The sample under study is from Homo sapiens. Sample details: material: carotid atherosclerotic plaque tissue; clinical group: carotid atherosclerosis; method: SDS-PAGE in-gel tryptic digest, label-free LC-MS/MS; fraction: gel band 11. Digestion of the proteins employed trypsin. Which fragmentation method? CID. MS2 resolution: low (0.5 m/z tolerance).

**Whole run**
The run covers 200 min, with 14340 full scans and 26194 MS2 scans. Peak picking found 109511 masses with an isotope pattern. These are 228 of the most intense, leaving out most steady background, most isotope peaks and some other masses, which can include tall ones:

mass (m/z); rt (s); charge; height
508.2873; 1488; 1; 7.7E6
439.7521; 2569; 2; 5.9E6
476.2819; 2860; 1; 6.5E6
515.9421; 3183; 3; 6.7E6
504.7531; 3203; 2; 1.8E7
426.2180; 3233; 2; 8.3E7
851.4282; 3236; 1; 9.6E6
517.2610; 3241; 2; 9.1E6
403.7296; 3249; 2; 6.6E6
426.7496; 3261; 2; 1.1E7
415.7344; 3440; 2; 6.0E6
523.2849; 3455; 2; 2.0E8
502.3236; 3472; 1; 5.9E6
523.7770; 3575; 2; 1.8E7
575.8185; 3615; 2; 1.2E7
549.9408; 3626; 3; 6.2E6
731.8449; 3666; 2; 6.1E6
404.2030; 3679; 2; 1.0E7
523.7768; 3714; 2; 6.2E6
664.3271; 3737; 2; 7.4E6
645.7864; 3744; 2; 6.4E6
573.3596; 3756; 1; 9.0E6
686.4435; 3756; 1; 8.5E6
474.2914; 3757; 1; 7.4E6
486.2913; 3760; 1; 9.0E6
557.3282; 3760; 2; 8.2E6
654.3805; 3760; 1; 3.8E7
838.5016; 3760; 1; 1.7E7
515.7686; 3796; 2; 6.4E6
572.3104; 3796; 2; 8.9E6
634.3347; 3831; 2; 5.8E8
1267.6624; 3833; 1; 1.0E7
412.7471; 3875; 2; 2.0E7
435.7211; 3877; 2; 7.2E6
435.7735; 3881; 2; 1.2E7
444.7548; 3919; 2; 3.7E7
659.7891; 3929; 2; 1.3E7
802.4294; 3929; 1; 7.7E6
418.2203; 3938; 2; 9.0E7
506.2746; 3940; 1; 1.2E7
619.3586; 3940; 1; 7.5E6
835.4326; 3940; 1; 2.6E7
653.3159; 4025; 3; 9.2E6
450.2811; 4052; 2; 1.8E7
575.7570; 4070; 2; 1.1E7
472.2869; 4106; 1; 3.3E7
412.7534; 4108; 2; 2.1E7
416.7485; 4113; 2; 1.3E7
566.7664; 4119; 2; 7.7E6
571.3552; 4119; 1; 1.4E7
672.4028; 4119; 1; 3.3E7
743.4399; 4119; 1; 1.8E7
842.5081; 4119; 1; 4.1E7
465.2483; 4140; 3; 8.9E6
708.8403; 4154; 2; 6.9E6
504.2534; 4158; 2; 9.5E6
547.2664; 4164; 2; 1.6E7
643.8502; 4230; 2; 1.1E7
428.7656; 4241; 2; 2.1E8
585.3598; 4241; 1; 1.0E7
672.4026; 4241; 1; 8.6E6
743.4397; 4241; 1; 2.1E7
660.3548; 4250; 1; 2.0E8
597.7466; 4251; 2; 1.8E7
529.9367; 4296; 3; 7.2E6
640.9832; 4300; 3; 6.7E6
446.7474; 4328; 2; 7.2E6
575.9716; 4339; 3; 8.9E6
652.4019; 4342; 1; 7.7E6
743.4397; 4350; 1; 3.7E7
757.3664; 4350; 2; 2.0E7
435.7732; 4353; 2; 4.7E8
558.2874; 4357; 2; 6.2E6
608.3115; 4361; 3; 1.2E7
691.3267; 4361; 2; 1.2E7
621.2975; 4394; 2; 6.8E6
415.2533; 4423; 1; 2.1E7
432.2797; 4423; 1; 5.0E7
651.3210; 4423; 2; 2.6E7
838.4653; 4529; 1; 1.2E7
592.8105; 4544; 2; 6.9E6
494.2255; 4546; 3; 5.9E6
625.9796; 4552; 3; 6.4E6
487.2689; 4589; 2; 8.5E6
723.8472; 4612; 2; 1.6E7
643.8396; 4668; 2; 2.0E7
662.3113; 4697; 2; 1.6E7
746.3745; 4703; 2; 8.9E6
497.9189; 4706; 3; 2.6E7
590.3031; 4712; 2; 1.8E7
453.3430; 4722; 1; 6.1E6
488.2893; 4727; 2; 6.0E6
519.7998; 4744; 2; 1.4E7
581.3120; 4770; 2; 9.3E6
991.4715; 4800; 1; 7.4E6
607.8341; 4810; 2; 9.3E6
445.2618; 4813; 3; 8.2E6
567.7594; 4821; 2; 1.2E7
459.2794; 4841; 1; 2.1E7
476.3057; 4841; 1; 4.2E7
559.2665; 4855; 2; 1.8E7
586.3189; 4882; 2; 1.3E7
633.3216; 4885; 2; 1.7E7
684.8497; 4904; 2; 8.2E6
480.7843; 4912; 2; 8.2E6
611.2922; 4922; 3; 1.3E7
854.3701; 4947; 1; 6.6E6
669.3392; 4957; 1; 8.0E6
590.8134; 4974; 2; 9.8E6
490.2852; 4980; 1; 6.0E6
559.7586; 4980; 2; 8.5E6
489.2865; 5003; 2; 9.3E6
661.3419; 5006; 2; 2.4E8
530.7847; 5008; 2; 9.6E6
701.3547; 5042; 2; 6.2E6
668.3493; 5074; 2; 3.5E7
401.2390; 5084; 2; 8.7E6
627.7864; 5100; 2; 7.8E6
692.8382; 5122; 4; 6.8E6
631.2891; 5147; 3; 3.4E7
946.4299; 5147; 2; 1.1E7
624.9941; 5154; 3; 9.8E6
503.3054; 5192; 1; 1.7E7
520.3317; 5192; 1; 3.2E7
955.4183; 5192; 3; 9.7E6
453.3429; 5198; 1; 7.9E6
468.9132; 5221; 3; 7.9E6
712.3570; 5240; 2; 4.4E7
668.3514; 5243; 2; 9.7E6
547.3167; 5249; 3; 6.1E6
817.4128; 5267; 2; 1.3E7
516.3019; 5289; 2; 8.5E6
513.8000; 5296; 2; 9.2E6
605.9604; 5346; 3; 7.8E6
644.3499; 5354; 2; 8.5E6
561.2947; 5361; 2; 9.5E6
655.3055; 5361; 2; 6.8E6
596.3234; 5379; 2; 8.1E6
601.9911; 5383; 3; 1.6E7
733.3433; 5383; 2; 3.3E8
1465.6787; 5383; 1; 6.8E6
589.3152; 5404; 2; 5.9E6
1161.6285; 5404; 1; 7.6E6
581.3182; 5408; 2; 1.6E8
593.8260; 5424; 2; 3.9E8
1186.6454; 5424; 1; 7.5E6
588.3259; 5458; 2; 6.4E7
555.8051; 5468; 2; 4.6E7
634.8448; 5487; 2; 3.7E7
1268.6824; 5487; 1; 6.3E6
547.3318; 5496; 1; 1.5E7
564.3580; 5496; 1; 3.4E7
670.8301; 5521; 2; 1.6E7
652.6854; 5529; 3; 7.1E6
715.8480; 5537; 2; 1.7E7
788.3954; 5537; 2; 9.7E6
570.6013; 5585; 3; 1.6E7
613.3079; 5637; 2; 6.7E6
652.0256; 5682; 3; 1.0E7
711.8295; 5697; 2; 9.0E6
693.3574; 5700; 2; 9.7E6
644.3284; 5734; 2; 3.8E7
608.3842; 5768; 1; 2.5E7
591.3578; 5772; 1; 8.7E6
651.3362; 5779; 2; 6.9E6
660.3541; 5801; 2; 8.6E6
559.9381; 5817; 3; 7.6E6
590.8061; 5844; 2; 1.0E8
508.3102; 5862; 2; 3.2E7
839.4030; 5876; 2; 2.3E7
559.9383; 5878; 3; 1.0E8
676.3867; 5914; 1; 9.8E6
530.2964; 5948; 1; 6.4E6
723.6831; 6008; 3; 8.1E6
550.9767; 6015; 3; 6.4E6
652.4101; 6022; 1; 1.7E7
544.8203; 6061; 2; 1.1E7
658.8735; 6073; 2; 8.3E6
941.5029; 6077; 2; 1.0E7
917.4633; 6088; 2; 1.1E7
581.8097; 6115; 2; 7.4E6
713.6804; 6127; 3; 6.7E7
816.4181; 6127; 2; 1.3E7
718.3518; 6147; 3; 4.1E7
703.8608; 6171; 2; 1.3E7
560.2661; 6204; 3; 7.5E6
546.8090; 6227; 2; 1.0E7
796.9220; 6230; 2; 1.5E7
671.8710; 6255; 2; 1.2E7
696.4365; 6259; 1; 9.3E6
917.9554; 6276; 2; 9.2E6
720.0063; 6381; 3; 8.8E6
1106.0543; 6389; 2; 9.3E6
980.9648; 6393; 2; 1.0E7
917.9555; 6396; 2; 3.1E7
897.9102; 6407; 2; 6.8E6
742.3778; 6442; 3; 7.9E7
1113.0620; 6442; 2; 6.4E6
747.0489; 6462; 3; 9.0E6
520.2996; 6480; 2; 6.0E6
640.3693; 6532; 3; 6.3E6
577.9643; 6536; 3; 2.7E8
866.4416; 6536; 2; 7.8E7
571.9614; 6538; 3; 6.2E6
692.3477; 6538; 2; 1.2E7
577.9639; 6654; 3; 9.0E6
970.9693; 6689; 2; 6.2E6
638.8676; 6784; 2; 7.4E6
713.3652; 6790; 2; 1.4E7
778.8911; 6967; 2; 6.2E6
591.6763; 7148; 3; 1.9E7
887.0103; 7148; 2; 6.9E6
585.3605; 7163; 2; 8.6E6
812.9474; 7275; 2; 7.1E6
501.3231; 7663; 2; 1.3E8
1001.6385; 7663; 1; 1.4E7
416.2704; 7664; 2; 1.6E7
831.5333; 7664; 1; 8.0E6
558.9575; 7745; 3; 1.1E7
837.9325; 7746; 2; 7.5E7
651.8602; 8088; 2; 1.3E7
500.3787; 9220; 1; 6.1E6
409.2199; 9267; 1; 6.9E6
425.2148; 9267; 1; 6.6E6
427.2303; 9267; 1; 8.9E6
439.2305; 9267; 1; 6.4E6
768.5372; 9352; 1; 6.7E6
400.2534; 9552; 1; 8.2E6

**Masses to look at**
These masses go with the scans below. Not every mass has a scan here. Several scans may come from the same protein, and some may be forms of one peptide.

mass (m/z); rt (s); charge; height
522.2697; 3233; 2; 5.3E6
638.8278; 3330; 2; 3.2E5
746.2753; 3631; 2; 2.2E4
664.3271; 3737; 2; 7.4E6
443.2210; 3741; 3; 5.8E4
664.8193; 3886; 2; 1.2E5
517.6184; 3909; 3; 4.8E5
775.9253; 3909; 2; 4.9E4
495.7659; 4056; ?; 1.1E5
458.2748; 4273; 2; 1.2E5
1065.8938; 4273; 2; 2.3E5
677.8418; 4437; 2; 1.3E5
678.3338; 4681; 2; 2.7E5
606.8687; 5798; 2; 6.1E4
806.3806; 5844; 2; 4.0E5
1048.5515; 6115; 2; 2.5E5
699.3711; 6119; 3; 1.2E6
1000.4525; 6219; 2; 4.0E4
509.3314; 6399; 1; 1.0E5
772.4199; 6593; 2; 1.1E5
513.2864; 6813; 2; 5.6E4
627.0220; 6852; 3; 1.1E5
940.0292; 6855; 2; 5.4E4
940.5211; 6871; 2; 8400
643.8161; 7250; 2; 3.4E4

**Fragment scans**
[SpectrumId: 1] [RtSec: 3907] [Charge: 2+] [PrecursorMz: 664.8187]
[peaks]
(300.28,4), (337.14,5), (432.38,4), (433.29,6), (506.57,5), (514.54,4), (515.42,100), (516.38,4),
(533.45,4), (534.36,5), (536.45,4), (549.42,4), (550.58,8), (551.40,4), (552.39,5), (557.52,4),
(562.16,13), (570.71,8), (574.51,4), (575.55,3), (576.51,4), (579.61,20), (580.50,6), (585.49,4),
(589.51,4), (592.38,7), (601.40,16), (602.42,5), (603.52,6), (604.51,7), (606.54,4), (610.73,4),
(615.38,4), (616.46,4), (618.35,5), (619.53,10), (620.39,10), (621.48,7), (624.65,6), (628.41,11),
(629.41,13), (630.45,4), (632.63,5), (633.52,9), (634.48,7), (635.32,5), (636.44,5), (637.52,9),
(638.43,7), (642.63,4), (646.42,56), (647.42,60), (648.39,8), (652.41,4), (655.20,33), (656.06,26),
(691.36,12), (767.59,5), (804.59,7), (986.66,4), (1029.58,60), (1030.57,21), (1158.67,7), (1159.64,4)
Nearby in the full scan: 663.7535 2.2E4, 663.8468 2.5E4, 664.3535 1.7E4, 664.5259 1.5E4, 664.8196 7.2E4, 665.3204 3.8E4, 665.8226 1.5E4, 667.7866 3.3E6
Fragment ions:
- 433.29: y3
- 562.16: y4
- 691.36: y5
- 804.59: y6
- 1029.58: y8
- 515.42: y8 2+
- 1158.67: y9
- 629.41: y10 2+
- 300.28: b3
- 767.59: b7
- 1030.57: y8 M+1
- 1159.64: y9 M+1
Top hit: AVEPQLQ[Deamidated]EEER, secure, 99%
Protein: Phospholipid transfer protein (PLTP, P55058)

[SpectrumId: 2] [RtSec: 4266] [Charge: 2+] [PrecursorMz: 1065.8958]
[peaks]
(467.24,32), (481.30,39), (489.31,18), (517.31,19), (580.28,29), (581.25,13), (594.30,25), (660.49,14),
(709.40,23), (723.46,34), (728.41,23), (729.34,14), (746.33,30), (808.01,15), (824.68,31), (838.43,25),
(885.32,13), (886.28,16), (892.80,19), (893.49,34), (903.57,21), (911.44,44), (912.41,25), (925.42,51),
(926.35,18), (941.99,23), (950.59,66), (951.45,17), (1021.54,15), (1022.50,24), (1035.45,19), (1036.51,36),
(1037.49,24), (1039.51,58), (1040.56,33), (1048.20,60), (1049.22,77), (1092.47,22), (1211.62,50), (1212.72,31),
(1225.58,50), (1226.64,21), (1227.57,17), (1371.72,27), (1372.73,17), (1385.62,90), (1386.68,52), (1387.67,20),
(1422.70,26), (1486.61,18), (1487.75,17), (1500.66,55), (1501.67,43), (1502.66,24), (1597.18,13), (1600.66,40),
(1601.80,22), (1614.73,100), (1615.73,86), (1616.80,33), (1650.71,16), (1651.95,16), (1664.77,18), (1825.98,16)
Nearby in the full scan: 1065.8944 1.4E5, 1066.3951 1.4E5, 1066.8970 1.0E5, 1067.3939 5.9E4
Fragment ions: no assignments
Top hit: unassigned

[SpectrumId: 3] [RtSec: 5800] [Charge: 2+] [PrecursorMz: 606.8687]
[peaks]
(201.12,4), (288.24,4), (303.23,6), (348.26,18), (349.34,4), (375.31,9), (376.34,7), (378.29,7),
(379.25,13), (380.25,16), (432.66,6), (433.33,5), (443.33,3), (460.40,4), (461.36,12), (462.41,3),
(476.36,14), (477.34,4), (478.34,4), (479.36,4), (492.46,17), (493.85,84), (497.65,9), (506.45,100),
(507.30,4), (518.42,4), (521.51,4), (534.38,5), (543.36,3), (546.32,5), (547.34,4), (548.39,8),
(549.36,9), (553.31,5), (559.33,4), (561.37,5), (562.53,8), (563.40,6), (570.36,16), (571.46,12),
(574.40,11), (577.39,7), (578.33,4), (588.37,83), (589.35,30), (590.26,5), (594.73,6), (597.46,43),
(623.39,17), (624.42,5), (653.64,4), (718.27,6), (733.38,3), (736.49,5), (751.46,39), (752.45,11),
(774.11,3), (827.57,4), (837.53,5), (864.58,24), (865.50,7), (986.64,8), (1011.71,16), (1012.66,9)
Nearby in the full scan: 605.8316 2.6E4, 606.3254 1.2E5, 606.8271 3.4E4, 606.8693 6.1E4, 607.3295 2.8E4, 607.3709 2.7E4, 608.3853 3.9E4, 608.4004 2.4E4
Fragment ions:
- 288.24: y2
- 375.31: y3
- 476.36: y4
- 623.39: y5
- 751.46: y6
- 461.36: b4
- 736.49: b6
- 837.53: b7
- 733.38: y6-H2O
- 492.46: y8-H2O 2+
- 443.33: b4-H2O
- 433.33: a4
- 597.46: prec-H2O 2+
- 462.41: b4 M+1
- 477.34: y4 M+1
- 624.42: y5 M+1
- 752.45: y6 M+1
Top hit: IPLHKFTSIR via the M+1 peak, probable, 95%; alternatively IPHLKFTSIR via the M+1 peak, outside chance, 5%
These differ by one swap of neighbours.
Protein: Cathepsin D (CTSD, P07339)

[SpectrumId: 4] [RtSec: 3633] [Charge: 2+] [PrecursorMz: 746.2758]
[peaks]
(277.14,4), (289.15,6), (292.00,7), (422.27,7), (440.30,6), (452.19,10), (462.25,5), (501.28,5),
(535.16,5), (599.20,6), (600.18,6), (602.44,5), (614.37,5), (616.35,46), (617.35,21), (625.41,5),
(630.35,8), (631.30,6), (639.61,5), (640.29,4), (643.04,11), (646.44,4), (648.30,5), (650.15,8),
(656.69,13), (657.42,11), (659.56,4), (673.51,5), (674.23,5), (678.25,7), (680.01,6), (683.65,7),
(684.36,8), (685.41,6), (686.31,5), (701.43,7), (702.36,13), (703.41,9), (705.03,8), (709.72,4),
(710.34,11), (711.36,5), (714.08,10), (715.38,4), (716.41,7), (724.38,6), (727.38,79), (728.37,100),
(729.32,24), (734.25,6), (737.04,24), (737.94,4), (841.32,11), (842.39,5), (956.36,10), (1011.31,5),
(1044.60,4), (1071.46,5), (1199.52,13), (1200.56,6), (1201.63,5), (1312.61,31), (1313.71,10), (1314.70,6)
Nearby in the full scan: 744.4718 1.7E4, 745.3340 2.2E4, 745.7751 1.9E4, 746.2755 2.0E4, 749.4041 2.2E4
Fragment ions:
- 292.00: y2
- 678.25: b6
- 841.32: b7
- 956.36: b8
- 1071.46: b9
- 1199.52: b10
- 1312.61: b11
- 656.69: b11 2+
- 737.04: prec-H2O 2+
- 842.39: b7 M+1
- 1200.56: b10 M+1
- 1313.71: b11 M+1
Top hit: GM[Oxidation]KDDDYDDQLC[Carbamidomethyl] via the M+1 peak, secure, 99%
Protein: Beta-arrestin-2 (ARRB2, P32121)

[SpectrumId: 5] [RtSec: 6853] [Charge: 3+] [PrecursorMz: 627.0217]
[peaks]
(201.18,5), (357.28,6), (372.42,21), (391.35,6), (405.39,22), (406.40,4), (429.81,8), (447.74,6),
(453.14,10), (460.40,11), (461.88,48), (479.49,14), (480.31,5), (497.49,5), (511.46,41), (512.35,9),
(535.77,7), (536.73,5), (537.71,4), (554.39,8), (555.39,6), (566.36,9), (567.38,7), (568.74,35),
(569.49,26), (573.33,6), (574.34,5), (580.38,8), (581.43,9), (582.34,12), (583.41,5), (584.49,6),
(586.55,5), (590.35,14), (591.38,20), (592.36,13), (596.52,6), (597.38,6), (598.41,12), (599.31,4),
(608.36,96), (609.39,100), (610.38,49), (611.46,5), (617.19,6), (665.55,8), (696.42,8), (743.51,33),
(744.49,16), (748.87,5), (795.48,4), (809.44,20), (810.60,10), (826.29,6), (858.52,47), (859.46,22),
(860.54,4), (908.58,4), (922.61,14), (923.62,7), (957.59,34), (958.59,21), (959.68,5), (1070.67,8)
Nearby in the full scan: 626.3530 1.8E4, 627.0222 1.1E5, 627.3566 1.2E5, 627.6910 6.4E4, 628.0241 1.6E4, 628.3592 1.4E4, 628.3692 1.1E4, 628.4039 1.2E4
Fragment ions:
- 743.51: y7
- 372.42: y7 2+
- 858.52: y8
- 429.81: y8 2+
- 957.59: y9
- 479.49: y9 2+
- 1070.67: y10
- 535.77: y10 2+
- 357.28: b3
- 582.34: b5
- 696.42: b6
- 809.44: b7
- 405.39: b7 2+
- 922.61: b8
- 461.88: b8 2+
- 511.46: b9 2+
- 568.74: b10 2+
- 608.36: b11-H2O 2+
- 201.18: a2
- 554.39: a5
- 744.49: y7 M+1
- 859.46: y8 M+1
- 923.62: b8 M+1
- 958.59: y9 M+1
Top hit: DIKPQNLLVDPDTAVLK, secure, 99%
Protein: Glycogen synthase kinase-3 alpha (GSK3A, P49840)

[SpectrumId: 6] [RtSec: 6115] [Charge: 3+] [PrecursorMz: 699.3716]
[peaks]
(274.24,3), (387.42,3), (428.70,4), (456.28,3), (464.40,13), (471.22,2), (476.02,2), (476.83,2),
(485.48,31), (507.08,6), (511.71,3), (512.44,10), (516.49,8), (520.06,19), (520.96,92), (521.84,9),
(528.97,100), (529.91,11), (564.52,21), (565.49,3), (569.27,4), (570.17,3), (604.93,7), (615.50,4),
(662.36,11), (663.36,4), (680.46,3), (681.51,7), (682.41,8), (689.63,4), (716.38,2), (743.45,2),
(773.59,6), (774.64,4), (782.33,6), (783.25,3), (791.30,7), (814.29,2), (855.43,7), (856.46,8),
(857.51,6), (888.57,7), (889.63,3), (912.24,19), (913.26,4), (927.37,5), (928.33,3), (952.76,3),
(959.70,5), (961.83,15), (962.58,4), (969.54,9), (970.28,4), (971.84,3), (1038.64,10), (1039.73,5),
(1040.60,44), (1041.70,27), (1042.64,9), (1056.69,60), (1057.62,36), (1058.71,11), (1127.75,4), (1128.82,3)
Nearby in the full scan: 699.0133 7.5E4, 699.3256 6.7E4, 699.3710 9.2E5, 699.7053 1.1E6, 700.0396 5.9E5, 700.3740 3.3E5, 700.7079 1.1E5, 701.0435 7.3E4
Fragment ions:
- 274.24: y2
- 516.49: y4
- 615.50: y5
- 773.59: y7
- 888.57: y8
- 959.70: y9
- 1056.69: y10
- 528.97: y10 2+
- 1127.75: y11
- 564.52: y11 2+
- 743.45: b6
- 856.46: b7
- 969.54: b8
- 485.48: b8 2+
- 1040.60: b9
- 520.96: b9 2+
- 604.93: b11 2+
- 662.36: b12 2+
- 912.24: b17 2+
- 961.83: b18 2+
- 1038.64: y10-H2O
- 520.06: y10-H2O 2+
- 857.51: b7 M+1
- 889.63: y8 M+1
- 1039.73: y10-H2O M+1
- 1041.70: b9 M+1
- 1057.62: y10 M+1
- 1128.82: y11 M+1
Top hit: AREQEELLAPADGTVELVR, secure, 99%
Protein: Thymidine phosphorylase (TYMP, P19971)

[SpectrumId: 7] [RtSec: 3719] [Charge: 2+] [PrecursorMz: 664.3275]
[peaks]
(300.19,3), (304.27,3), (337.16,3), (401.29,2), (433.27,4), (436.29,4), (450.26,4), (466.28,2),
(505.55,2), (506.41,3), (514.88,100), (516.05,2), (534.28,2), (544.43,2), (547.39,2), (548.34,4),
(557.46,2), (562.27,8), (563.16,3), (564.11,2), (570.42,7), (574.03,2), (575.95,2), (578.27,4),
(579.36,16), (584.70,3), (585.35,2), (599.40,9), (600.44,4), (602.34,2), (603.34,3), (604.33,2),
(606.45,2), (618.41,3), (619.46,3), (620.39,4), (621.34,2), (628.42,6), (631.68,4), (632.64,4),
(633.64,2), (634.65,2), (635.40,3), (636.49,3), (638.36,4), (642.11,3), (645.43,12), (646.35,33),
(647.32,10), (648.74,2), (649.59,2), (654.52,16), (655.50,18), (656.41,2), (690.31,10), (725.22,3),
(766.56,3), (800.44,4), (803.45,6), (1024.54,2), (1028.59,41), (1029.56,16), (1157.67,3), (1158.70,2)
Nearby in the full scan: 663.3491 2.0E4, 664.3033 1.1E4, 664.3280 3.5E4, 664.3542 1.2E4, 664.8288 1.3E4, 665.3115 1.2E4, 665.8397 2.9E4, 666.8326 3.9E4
Against scan 1, this peptide measures about 0.98 Da lighter. Recurring here: that scan's b3, y3 and y4.
Fragment ions:
- 304.27: y2
- 433.27: y3
- 562.27: y4
- 690.31: y5
- 803.45: y6
- 466.28: y7 2+
- 1028.59: y8
- 514.88: y8 2+
- 1157.67: y9
- 579.36: y9 2+
- 300.19: b3
- 638.36: b6
- 766.56: b7
- 1024.54: b9
- 620.39: b6-H2O
- 655.50: prec-H2O 2+
- 563.16: y4 M+1
- 1029.56: y8 M+1
- 1158.70: y9 M+1
Top hit: AVEPQLQEEER, secure, 99%
Protein: Phospholipid transfer protein (PLTP, P55058)

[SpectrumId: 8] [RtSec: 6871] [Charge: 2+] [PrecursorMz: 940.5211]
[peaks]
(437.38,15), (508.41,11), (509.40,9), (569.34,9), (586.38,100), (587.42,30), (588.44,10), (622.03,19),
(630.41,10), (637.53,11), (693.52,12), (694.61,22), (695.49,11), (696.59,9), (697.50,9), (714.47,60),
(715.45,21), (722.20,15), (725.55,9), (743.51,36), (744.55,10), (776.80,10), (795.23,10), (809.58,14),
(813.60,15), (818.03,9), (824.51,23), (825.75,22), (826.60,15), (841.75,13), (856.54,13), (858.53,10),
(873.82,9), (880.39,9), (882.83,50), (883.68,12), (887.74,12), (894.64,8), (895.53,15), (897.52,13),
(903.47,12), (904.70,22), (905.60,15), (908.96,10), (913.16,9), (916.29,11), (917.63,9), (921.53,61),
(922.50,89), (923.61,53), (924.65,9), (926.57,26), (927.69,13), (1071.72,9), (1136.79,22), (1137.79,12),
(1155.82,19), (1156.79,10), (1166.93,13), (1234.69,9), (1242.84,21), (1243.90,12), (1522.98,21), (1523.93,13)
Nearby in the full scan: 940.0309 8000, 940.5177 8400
Fragment ions: no assignments
Top hit: unidentified

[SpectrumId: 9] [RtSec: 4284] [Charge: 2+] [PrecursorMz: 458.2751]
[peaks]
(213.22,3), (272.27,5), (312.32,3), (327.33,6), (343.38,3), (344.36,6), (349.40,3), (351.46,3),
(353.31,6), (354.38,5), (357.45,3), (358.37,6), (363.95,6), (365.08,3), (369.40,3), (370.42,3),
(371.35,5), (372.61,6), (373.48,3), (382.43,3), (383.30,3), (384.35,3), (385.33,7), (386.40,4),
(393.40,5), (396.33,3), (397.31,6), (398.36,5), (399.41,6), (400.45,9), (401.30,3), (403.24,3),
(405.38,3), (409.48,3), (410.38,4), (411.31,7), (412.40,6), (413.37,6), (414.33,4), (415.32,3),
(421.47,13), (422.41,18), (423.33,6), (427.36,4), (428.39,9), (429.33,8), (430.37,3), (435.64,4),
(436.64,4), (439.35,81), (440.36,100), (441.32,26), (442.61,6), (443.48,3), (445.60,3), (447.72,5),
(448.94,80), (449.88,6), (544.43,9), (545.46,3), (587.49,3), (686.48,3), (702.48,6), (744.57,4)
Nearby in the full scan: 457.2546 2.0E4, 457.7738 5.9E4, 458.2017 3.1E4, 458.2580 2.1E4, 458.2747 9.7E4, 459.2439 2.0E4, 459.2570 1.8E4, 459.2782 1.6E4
Fragment ions:
- 272.27: y2
- 400.45: y3
- 411.31: b4-H2O
- 448.94: prec-H2O 2+
Top hit: LMAISKPR, secure, 98%
Protein: Zinc finger protein 215 (ZNF215, Q9UL58)

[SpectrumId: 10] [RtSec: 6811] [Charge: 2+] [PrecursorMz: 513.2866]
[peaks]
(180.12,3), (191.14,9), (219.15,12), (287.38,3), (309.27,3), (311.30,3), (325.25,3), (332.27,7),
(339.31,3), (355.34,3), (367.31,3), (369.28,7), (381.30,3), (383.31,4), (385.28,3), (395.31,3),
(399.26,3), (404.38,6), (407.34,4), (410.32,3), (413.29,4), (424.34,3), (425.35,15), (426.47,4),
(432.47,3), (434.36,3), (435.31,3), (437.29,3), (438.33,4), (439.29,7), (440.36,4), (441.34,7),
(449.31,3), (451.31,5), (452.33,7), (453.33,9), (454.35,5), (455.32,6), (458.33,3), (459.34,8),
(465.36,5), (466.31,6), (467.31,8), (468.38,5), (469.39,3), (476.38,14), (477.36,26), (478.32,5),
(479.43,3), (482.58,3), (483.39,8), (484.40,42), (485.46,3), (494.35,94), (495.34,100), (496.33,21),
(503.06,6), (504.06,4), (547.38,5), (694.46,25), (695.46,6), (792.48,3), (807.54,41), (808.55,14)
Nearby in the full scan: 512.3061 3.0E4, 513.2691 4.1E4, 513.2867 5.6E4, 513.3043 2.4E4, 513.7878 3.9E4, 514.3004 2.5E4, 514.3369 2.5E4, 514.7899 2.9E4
Fragment ions:
- 432.47: y4
- 547.38: y5
- 694.46: y6
- 807.54: y7
- 219.15: b2
- 332.27: b3
- 792.48: b7
- 191.14: a2
- 695.46: y6 M+1
- 808.55: y7 M+1
Top hit: AFLFDVVSK, secure, 99%
Protein: Ras-related GTP-binding protein C (RRAGC, Q9HB90) (or a close relative)

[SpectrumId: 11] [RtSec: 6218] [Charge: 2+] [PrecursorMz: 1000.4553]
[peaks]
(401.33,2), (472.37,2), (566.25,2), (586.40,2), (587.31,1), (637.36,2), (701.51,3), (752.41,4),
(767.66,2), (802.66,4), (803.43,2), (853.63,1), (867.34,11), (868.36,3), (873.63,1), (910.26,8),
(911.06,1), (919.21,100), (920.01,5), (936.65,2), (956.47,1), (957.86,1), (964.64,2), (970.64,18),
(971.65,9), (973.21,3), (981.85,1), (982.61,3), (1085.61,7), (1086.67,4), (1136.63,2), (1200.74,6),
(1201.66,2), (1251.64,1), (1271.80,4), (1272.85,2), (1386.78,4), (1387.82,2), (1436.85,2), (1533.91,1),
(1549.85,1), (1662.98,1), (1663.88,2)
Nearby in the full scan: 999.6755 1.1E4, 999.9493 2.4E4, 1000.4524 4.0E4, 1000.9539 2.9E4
Fragment ions:
- 566.25: b5
- 752.41: b7
- 867.34: b8
- 868.36: b8 M+1
Top hit: MTAFDADDPATDNALLRY, probable, 90%
Protein: Cadherin-13 (CDH13, P55290)

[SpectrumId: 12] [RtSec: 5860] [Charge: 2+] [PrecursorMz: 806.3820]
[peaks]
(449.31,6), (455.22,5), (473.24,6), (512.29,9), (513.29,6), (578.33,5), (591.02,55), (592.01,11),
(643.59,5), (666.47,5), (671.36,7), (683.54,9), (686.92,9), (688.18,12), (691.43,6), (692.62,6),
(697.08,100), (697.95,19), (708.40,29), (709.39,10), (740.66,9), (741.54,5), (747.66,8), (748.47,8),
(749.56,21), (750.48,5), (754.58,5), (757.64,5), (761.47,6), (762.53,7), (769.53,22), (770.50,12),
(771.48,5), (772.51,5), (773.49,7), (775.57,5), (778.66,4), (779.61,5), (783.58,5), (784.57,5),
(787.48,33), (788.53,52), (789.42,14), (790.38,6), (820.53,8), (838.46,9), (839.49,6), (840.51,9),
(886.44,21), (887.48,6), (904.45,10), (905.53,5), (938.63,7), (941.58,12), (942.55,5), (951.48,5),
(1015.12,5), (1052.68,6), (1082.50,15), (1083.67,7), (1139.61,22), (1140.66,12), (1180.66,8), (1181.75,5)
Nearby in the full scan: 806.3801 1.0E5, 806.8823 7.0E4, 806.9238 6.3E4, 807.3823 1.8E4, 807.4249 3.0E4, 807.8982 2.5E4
Fragment ions:
- 449.31: y4
- 578.33: y5
- 691.43: y6
- 838.46: y7
- 951.48: y8
- 1052.68: y9
- 591.02: y10 2+
- 697.08: y12 2+
- 820.53: y7-H2O
- 904.45: b8-NH3
- 839.49: y7 M+1
- 905.53: b8-NH3 M+1
Top hit: MSPN[Deamidated]ETLFLESTNK, probable, 90%
Protein: Ras-related GTP-binding protein C (RRAGC, Q9HB90) (or a close relative)

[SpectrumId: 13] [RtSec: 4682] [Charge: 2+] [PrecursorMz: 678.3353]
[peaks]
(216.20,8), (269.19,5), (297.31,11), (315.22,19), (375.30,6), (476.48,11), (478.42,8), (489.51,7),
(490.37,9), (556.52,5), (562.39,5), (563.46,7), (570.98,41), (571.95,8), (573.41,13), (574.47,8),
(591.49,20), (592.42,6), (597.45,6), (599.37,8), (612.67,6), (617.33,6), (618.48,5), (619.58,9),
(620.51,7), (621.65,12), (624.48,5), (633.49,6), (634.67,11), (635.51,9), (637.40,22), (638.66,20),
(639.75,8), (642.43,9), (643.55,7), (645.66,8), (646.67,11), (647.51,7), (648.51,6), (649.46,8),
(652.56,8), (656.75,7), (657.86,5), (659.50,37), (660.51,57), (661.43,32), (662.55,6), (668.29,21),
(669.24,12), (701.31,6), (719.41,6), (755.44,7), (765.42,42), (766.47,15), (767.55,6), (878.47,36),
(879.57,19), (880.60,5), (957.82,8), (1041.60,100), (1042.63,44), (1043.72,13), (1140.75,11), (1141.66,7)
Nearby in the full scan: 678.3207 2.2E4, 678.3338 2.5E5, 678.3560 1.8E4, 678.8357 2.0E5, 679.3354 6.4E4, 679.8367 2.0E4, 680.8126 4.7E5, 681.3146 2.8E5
Fragment ions:
- 375.30: y3
- 490.37: y4
- 637.40: y5
- 765.42: y6
- 878.47: y7
- 1041.60: y8
- 1140.75: y9
- 570.98: y9 2+
- 621.65: y10 2+
- 216.20: b2
- 315.22: b3
- 478.42: b4
- 591.49: b5
- 719.41: b6
- 297.31: b3-H2O
- 573.41: b5-H2O
- 563.46: a5
- 592.42: b5 M+1
- 766.47: y6 M+1
- 879.57: y7 M+1
- 1042.63: y8 M+1
- 1141.66: y9 M+1
Top hit: NTVYLQM[Oxidation]N[Deamidated]SLR, secure, 98%
Protein: Immunoglobulin alpha-2 heavy chain (P0DOX2)

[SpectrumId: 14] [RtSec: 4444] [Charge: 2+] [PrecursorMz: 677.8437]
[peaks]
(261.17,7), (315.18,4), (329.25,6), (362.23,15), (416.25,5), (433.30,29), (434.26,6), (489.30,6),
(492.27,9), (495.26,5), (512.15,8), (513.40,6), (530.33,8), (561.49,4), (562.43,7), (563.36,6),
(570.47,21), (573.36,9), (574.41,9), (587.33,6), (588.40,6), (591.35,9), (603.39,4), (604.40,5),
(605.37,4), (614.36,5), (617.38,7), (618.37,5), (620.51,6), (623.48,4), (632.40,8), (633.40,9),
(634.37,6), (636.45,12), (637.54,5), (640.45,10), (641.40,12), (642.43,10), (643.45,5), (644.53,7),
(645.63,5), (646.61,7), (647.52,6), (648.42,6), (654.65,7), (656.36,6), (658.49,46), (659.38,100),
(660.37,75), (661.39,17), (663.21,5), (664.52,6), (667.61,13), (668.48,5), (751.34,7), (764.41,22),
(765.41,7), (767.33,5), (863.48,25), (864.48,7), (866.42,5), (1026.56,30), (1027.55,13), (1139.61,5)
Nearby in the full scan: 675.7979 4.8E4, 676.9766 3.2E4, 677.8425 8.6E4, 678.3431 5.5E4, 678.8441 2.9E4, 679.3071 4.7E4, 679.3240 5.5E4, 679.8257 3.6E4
Fragment ions:
- 489.30: y4
- 636.45: y5
- 863.48: y7
- 1026.56: y8
- 1139.61: y9
- 570.47: y9 2+
- 329.25: b3
- 492.27: b4
- 866.42: b7
- 587.33: b5-H2O
- 637.54: y5 M+1
- 864.48: y7 M+1
- 1027.55: y8 M+1
Top hit: NTLYLNM[Oxidation]NSLR, secure, 98%
Protein: Immunoglobulin gamma-1 heavy chain (P0DOX5)

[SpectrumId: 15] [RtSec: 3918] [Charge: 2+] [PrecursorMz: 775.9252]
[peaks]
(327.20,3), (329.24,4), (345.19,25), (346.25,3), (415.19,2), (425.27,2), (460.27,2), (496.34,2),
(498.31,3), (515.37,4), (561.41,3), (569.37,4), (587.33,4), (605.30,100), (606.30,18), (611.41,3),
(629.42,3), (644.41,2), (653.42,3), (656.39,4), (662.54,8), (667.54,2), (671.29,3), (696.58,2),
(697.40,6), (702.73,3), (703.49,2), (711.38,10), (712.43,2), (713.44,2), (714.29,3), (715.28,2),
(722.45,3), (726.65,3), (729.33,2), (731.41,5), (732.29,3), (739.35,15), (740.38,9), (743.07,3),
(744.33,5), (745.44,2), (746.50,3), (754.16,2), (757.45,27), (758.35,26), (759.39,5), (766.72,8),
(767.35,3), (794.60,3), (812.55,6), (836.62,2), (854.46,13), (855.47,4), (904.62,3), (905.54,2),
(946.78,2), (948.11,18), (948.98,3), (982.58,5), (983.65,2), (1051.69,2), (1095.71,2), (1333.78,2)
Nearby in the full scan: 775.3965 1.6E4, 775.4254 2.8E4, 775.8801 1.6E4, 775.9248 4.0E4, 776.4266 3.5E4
Fragment ions:
- 611.41: y5
- 739.35: y7
- 854.46: y8
- 982.58: y9
- 1095.71: y10
- 662.54: y12 2+
- 327.20: b3
- 569.37: b5
- 697.40: b6
- 812.55: b7
- 1333.78: b12
- 329.24: y3-H2O
- 722.45: y7-NH3
- 794.60: b7-H2O
- 766.72: prec-H2O 2+
- 740.38: y7 M+1
- 855.47: y8 M+1
- 983.65: y9 M+1
Top hit: VKVELKN[Deamidated]GATYEAK, secure, 99%
Protein: Serine protease HTRA1 (HTRA1, Q92743)

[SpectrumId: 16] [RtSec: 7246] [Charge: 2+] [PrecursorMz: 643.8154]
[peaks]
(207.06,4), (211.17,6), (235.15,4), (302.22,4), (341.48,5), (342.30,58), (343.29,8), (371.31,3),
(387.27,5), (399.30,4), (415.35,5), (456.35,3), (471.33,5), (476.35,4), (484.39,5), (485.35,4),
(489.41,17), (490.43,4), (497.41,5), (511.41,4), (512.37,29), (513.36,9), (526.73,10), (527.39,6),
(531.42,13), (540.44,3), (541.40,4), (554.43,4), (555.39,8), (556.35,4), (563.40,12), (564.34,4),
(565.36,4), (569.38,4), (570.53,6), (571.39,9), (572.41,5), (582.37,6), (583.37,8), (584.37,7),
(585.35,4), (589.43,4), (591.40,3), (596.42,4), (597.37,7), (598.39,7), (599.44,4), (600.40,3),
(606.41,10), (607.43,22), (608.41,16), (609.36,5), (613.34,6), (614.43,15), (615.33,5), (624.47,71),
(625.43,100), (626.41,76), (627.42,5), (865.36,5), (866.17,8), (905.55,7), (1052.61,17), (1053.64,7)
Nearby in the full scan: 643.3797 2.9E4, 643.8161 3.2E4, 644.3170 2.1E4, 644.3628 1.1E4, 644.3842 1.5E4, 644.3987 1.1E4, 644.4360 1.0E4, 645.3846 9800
Fragment ions:
- 476.35: y4
- 563.40: y5
- 905.55: y8
- 1052.61: y9
- 526.73: y9 2+
- 235.15: b2
- 497.41: b4
- 371.31: y3-H2O
- 207.06: a2
- 583.37: a5
- 564.34: y5 M+1
- 1053.64: y9 M+1
Top hit: SFFDNISSELK, uncertain, 60%
Protein: Protein LSM14 homolog B (LSM14B, Q9BX40), if the peptide is right

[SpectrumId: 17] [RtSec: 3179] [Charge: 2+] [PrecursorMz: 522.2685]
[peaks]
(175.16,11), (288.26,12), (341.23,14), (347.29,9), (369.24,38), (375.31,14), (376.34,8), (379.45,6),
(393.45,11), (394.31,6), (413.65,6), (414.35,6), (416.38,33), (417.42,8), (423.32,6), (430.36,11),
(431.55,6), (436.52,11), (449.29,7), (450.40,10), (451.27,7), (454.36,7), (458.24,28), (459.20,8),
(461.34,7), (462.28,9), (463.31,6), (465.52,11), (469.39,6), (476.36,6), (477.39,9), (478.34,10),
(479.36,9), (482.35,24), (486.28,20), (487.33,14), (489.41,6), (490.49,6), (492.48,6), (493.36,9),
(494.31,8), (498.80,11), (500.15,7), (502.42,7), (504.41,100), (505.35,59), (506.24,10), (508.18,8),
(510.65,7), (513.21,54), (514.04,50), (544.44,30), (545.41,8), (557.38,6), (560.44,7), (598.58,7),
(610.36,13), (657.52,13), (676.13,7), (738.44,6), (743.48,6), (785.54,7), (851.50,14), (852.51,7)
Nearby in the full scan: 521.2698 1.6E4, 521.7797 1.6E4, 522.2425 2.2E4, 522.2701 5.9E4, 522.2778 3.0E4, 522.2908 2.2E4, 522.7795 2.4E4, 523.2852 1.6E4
Fragment ions:
- 175.16: y1
- 288.26: y2
- 416.38: y3
- 544.44: y4
- 369.24: b3
- 500.15: b4
- 785.54: y6-H2O
- 482.35: b4-H2O
- 610.36: b5-H2O
- 738.44: b6-H2O
- 851.50: b7-H2O
- 341.23: a3
- 513.21: prec-H2O 2+
- 417.42: y3 M+1
- 545.41: y4 M+1
Top hit: [Gln->pyro-Glu]-QEKMQQLR, secure, 99%
Protein: Centrosomal protein of 164 kDa (CEP164, Q9UPV0)

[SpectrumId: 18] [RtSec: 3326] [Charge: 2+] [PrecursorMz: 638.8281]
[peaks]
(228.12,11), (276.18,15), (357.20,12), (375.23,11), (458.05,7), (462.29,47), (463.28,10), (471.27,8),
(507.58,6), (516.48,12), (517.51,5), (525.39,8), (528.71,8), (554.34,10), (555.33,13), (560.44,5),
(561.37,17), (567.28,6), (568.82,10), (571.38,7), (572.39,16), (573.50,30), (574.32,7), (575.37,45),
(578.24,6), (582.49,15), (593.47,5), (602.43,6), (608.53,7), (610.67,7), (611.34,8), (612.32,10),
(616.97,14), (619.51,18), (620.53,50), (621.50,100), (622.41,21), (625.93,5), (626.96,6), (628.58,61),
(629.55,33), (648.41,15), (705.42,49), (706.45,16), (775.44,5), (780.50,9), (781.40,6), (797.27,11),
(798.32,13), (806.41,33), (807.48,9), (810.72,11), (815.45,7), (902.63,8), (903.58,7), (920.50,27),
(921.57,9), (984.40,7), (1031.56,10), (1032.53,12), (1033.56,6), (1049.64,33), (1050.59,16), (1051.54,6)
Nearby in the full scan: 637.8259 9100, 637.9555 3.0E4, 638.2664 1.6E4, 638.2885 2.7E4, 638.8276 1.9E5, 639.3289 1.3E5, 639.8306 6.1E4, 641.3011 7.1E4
Fragment ions:
- 276.18: y2
- 375.23: y3
- 462.29: y4
- 561.37: y5
- 648.41: y6
- 705.42: y7
- 806.41: y8
- 920.50: y9
- 1049.64: y10
- 525.39: y10 2+
- 582.49: y11 2+
- 228.12: b2
- 357.20: b3
- 471.27: b4
- 572.39: b5
- 815.45: b8
- 1031.56: y10-H2O
- 1032.53: y10-NH3
- 516.48: y10-H2O 2+
- 573.50: y11-H2O 2+
- 554.34: b5-H2O
- 555.33: b5-NH3
- 611.34: b6-H2O
- 612.32: b6-NH3
- 798.32: b8-NH3
- 984.40: b10-NH3
- 463.28: y4 M+1
- 706.45: y7 M+1
- 807.48: y8 M+1
- 921.57: y9 M+1
- 1033.56: y10-NH3 M+1
- 1050.59: y10 M+1
Top hit: INENTGSVSVTR, secure, 99%
Protein: Cadherin-13 (CDH13, P55290)

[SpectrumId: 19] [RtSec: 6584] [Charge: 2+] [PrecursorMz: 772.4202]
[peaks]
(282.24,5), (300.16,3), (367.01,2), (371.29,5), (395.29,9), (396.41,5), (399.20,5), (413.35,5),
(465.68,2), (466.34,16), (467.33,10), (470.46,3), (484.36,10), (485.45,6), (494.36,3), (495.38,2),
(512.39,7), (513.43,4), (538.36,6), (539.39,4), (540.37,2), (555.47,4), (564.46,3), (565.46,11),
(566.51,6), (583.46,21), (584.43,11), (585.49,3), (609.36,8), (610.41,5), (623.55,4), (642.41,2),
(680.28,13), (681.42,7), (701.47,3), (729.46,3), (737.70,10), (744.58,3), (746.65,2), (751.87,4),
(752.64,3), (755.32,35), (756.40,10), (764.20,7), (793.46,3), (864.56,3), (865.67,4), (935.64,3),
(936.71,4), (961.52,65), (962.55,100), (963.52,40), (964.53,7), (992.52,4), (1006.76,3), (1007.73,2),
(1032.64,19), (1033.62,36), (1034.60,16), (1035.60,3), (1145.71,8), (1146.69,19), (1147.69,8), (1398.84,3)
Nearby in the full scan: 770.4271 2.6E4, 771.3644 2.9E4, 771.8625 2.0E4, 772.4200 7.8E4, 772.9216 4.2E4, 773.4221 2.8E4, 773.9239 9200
Fragment ions:
- 538.36: y4
- 609.36: y5
- 680.28: y6
- 793.46: y7
- 961.52: y9
- 1032.64: y10
- 1145.71: y11
- 300.16: b3
- 399.20: b4
- 512.39: b5
- 583.46: b6
- 935.64: b10
- 1006.76: b11
- 282.24: b3-H2O
- 494.36: b5-H2O
- 565.46: b6-H2O
- 371.29: a4
- 484.36: a5
- 555.47: a6
- 681.42: y6 M+1
- 1007.73: b11 M+1
Top hit: VSLVLAPALAAC[Carbamidomethyl]GC[Propionamide]K, favoured, 70%
Protein: Thymidine phosphorylase (TYMP, P19971), if the peptide is right

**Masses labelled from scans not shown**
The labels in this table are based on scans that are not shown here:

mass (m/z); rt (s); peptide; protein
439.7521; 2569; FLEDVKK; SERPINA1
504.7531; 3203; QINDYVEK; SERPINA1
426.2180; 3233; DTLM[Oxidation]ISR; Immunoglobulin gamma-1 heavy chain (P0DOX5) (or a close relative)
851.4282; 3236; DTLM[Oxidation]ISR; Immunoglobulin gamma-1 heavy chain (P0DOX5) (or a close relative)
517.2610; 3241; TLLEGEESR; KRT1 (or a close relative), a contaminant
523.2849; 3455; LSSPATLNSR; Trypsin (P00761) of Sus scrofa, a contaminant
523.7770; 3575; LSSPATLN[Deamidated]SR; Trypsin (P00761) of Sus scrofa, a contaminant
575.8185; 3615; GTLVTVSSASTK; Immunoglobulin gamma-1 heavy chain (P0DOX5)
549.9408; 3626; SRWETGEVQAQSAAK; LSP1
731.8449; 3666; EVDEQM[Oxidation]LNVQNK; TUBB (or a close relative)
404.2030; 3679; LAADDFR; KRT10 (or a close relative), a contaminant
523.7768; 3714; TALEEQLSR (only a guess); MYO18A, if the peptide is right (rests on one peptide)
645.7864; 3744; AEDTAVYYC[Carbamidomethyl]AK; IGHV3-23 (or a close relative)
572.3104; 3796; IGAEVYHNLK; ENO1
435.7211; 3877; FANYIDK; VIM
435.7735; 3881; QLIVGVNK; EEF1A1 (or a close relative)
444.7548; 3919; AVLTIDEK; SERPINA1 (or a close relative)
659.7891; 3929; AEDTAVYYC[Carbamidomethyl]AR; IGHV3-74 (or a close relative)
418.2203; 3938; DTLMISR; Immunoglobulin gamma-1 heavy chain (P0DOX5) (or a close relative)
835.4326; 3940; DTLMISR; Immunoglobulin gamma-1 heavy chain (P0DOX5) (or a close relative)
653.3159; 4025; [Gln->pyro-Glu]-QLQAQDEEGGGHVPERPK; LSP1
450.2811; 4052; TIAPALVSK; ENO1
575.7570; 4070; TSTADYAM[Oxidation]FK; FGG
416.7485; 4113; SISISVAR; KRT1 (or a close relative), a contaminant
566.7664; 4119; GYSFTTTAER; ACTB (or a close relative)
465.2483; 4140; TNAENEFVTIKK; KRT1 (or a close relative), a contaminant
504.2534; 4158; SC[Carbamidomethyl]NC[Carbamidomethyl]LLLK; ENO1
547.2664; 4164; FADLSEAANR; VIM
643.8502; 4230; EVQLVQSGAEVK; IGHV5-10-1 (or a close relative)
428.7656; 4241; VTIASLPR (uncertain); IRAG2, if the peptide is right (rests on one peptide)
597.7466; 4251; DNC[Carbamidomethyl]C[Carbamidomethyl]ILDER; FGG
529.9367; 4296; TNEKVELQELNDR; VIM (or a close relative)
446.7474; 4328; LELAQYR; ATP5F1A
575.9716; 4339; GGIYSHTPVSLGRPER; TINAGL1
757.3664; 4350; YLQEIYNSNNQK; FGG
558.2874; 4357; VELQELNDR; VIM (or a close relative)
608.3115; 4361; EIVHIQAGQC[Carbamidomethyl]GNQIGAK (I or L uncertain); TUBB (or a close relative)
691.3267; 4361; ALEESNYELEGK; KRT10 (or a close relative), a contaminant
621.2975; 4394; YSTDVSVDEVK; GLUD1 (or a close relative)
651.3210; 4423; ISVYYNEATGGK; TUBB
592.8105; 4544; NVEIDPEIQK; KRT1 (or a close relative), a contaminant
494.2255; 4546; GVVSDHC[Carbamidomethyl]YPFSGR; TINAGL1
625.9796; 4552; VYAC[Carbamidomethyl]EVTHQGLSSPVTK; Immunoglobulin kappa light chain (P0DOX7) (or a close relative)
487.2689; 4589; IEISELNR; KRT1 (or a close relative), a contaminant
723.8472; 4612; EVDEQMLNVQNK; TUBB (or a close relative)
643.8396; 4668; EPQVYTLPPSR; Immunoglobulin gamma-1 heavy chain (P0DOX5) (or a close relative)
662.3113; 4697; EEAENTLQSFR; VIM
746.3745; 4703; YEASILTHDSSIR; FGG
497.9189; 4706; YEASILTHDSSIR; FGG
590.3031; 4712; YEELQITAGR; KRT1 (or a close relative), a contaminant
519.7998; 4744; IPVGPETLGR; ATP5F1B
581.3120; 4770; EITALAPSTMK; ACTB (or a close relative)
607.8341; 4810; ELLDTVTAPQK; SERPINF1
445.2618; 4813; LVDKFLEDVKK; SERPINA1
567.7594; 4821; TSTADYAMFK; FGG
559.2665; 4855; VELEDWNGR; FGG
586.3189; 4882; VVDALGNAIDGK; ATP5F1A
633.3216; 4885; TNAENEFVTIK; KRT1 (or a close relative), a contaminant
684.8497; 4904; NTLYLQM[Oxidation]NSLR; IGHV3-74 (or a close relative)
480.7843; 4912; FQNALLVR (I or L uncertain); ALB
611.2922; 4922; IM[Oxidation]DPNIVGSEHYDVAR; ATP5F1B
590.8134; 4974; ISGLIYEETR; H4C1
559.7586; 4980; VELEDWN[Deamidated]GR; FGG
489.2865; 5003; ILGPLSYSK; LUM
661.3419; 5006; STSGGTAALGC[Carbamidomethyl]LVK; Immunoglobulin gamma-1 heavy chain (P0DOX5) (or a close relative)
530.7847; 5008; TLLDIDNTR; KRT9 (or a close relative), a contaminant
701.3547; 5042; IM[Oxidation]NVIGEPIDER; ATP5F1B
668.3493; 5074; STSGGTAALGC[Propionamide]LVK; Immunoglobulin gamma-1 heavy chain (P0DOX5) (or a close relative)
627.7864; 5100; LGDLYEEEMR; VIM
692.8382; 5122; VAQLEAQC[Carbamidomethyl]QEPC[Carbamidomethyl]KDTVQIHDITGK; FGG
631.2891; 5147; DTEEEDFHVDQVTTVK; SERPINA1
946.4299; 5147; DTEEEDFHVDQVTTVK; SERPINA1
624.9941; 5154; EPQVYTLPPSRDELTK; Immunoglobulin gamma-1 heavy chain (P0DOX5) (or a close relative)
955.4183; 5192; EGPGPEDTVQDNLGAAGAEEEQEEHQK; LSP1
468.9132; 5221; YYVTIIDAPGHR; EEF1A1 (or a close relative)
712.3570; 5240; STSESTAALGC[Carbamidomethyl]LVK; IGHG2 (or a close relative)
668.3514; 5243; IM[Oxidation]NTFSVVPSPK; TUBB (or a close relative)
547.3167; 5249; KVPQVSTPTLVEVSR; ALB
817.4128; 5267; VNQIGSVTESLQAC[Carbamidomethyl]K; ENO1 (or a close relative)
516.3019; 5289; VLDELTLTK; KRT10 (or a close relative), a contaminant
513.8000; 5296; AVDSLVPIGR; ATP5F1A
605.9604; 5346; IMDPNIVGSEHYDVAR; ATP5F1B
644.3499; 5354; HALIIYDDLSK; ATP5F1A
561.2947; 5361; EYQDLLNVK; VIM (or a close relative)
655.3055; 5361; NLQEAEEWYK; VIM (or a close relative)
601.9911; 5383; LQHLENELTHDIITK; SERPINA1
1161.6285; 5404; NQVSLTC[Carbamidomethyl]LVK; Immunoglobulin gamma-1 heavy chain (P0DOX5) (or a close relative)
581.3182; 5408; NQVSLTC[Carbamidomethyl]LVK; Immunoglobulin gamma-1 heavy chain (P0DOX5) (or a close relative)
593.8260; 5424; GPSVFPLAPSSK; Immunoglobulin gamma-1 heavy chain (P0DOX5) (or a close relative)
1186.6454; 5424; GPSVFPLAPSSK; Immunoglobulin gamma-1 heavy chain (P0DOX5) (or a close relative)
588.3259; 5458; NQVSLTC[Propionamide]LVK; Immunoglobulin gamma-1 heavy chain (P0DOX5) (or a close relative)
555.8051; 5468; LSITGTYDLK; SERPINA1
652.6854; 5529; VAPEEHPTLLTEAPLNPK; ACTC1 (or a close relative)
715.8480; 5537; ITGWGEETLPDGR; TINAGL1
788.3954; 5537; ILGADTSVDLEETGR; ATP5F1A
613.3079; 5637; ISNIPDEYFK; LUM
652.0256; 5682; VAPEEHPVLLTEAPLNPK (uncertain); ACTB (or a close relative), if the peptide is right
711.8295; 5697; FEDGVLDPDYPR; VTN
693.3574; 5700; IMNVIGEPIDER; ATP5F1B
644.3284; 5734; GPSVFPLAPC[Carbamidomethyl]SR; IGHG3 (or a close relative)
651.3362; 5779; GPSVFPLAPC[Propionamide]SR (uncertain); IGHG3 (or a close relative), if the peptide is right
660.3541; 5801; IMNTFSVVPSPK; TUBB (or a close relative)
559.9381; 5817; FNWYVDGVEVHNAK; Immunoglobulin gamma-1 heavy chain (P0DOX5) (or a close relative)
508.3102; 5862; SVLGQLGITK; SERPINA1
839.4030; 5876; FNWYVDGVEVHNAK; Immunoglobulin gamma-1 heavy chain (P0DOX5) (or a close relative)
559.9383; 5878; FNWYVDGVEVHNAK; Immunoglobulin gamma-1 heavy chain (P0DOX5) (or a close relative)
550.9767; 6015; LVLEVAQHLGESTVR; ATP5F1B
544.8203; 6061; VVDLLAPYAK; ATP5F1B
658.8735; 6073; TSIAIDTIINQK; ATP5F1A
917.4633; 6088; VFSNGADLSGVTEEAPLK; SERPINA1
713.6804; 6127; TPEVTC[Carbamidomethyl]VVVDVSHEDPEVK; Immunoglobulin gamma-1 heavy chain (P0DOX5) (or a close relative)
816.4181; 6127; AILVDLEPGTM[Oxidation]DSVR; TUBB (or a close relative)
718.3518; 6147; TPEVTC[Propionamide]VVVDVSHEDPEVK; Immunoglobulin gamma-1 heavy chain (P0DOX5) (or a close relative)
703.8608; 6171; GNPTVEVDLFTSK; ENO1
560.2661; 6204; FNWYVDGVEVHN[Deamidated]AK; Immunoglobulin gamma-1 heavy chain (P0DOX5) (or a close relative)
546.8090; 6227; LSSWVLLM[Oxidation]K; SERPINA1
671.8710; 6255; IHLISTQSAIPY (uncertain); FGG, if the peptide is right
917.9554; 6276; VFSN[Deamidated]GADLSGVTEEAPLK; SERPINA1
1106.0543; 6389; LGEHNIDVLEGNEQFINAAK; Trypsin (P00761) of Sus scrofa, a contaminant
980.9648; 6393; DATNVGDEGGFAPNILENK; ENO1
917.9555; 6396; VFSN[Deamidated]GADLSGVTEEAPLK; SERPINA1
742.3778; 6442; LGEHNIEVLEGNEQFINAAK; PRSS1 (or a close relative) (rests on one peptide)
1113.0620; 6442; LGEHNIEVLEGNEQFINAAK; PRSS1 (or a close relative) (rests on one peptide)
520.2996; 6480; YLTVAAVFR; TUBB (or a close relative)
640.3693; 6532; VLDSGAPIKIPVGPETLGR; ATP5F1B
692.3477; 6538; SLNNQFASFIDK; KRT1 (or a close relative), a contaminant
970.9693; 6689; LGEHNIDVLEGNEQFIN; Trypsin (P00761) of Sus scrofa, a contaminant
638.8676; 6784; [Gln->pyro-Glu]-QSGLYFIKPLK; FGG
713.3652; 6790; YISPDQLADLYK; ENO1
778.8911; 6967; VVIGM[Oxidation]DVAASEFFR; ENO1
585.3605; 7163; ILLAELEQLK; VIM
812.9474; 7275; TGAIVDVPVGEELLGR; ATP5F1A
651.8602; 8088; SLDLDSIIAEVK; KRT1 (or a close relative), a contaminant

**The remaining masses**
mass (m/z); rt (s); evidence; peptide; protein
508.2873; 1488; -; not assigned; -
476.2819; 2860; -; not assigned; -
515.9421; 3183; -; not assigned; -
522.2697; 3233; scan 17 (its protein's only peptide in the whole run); [Gln->pyro-Glu]-QEKMQQLR; CEP164 (rests on one peptide)
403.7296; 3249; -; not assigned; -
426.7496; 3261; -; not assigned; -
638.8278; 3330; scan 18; INENTGSVSVTR; CDH13
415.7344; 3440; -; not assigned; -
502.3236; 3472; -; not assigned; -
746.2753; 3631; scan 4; GM[Oxidation]KDDDYDDQLC[Carbamidomethyl] via the M+1 peak; ARRB2
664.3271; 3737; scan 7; AVEPQLQEEER; PLTP
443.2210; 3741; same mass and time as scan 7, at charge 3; AVEPQLQEEER; PLTP
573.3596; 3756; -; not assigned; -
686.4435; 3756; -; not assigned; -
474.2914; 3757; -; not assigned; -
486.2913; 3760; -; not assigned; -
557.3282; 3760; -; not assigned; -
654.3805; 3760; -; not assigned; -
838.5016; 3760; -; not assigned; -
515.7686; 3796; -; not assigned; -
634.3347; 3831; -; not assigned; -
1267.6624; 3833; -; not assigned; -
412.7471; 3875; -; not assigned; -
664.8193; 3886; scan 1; AVEPQLQ[Deamidated]EEER; PLTP
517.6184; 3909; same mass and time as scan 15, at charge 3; VKVELKN[Deamidated]GATYEAK; HTRA1
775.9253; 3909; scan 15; VKVELKN[Deamidated]GATYEAK; HTRA1
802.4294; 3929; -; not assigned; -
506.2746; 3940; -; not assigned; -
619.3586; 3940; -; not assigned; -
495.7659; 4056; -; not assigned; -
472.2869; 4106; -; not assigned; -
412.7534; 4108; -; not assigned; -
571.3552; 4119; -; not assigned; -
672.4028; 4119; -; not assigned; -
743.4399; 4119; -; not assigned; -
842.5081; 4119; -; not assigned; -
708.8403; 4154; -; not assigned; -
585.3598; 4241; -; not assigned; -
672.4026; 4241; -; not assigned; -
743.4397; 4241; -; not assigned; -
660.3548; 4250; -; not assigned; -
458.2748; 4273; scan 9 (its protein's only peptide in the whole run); LMAISKPR; ZNF215 (rests on one peptide)
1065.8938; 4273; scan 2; not assigned; -
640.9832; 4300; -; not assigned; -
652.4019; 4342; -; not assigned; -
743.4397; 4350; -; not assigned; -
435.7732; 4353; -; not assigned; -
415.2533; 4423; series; probably an ethoxylated polymer, one of a series 44.026 Da apart in neutral mass; -
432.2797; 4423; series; probably an ethoxylated polymer, one of a series 44.026 Da apart in neutral mass; -
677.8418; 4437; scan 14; NTLYLNM[Oxidation]NSLR; Immunoglobulin gamma-1 heavy chain (P0DOX5)
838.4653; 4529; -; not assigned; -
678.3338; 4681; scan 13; NTVYLQM[Oxidation]N[Deamidated]SLR; Immunoglobulin alpha-2 heavy chain (P0DOX2)
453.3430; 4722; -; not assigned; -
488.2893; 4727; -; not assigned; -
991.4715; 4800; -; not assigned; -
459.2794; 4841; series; probably an ethoxylated polymer, one of a series 44.026 Da apart in neutral mass; -
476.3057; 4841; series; probably an ethoxylated polymer, one of a series 44.026 Da apart in neutral mass; -
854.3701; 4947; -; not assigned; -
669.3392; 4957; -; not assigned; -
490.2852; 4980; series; probably an ethoxylated polymer, one of a series 44.026 Da apart in neutral mass; -
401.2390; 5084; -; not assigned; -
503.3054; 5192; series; probably an ethoxylated polymer, one of a series 44.026 Da apart in neutral mass; -
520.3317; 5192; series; probably an ethoxylated polymer, one of a series 44.026 Da apart in neutral mass; -
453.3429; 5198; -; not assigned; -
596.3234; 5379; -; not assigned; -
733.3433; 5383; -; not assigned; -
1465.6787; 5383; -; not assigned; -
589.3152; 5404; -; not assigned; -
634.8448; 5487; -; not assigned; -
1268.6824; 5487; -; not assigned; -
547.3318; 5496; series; probably an ethoxylated polymer, one of a series 44.026 Da apart in neutral mass; -
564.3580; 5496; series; probably an ethoxylated polymer, one of a series 44.026 Da apart in neutral mass; -
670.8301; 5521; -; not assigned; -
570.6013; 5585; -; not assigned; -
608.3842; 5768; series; probably an ethoxylated polymer, one of a series 44.026 Da apart in neutral mass; -
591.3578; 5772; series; probably an ethoxylated polymer, one of a series 44.026 Da apart in neutral mass; -
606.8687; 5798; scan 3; IPLHKFTSIR via the M+1 peak; CTSD
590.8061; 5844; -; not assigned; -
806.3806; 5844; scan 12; MSPN[Deamidated]ETLFLESTNK; RRAGC (or a close relative)
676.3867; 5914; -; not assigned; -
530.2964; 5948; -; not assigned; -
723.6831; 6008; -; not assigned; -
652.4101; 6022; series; probably an ethoxylated polymer, one of a series 44.026 Da apart in neutral mass; -
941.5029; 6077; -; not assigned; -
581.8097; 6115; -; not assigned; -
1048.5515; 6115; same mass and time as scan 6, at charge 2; AREQEELLAPADGTVELVR; TYMP
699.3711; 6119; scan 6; AREQEELLAPADGTVELVR; TYMP
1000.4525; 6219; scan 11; MTAFDADDPATDNALLRY; CDH13
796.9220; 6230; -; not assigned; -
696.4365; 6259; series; probably an ethoxylated polymer, one of a series 44.026 Da apart in neutral mass; -
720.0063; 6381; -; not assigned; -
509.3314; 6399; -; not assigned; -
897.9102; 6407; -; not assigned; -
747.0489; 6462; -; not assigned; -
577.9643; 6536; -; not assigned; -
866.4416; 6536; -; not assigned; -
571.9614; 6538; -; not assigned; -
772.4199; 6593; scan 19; VSLVLAPALAAC[Carbamidomethyl]GC[Propionamide]K (uncertain); TYMP, if the peptide is right
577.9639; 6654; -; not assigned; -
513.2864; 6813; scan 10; AFLFDVVSK; RRAGC (or a close relative)
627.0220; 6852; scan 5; DIKPQNLLVDPDTAVLK; GSK3A
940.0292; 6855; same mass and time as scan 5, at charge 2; DIKPQNLLVDPDTAVLK; GSK3A
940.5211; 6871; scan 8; not assigned; -
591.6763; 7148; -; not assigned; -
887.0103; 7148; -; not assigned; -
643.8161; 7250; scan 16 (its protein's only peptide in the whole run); SFFDNISSELK (uncertain); LSM14B, if the peptide is right (rests on one peptide)
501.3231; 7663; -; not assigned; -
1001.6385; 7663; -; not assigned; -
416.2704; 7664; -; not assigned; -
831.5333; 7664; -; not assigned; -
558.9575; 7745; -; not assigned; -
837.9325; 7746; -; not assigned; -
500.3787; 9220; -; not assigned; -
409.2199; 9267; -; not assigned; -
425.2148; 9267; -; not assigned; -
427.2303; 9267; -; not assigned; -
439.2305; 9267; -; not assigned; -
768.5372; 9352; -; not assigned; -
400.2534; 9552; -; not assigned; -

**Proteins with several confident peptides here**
- Scans 10 and 12: 2 peptides of Ras-related GTP-binding protein C (RRAGC, Q9HB90). These scans cover residues 85-98 and 259-267 of its 399 residues. Each could also come from a close relative.
- Scans 11 and 18: 2 peptides of Cadherin-13 (CDH13, P55290). These scans cover residues 190-201 and 267-284 of its 713 residues.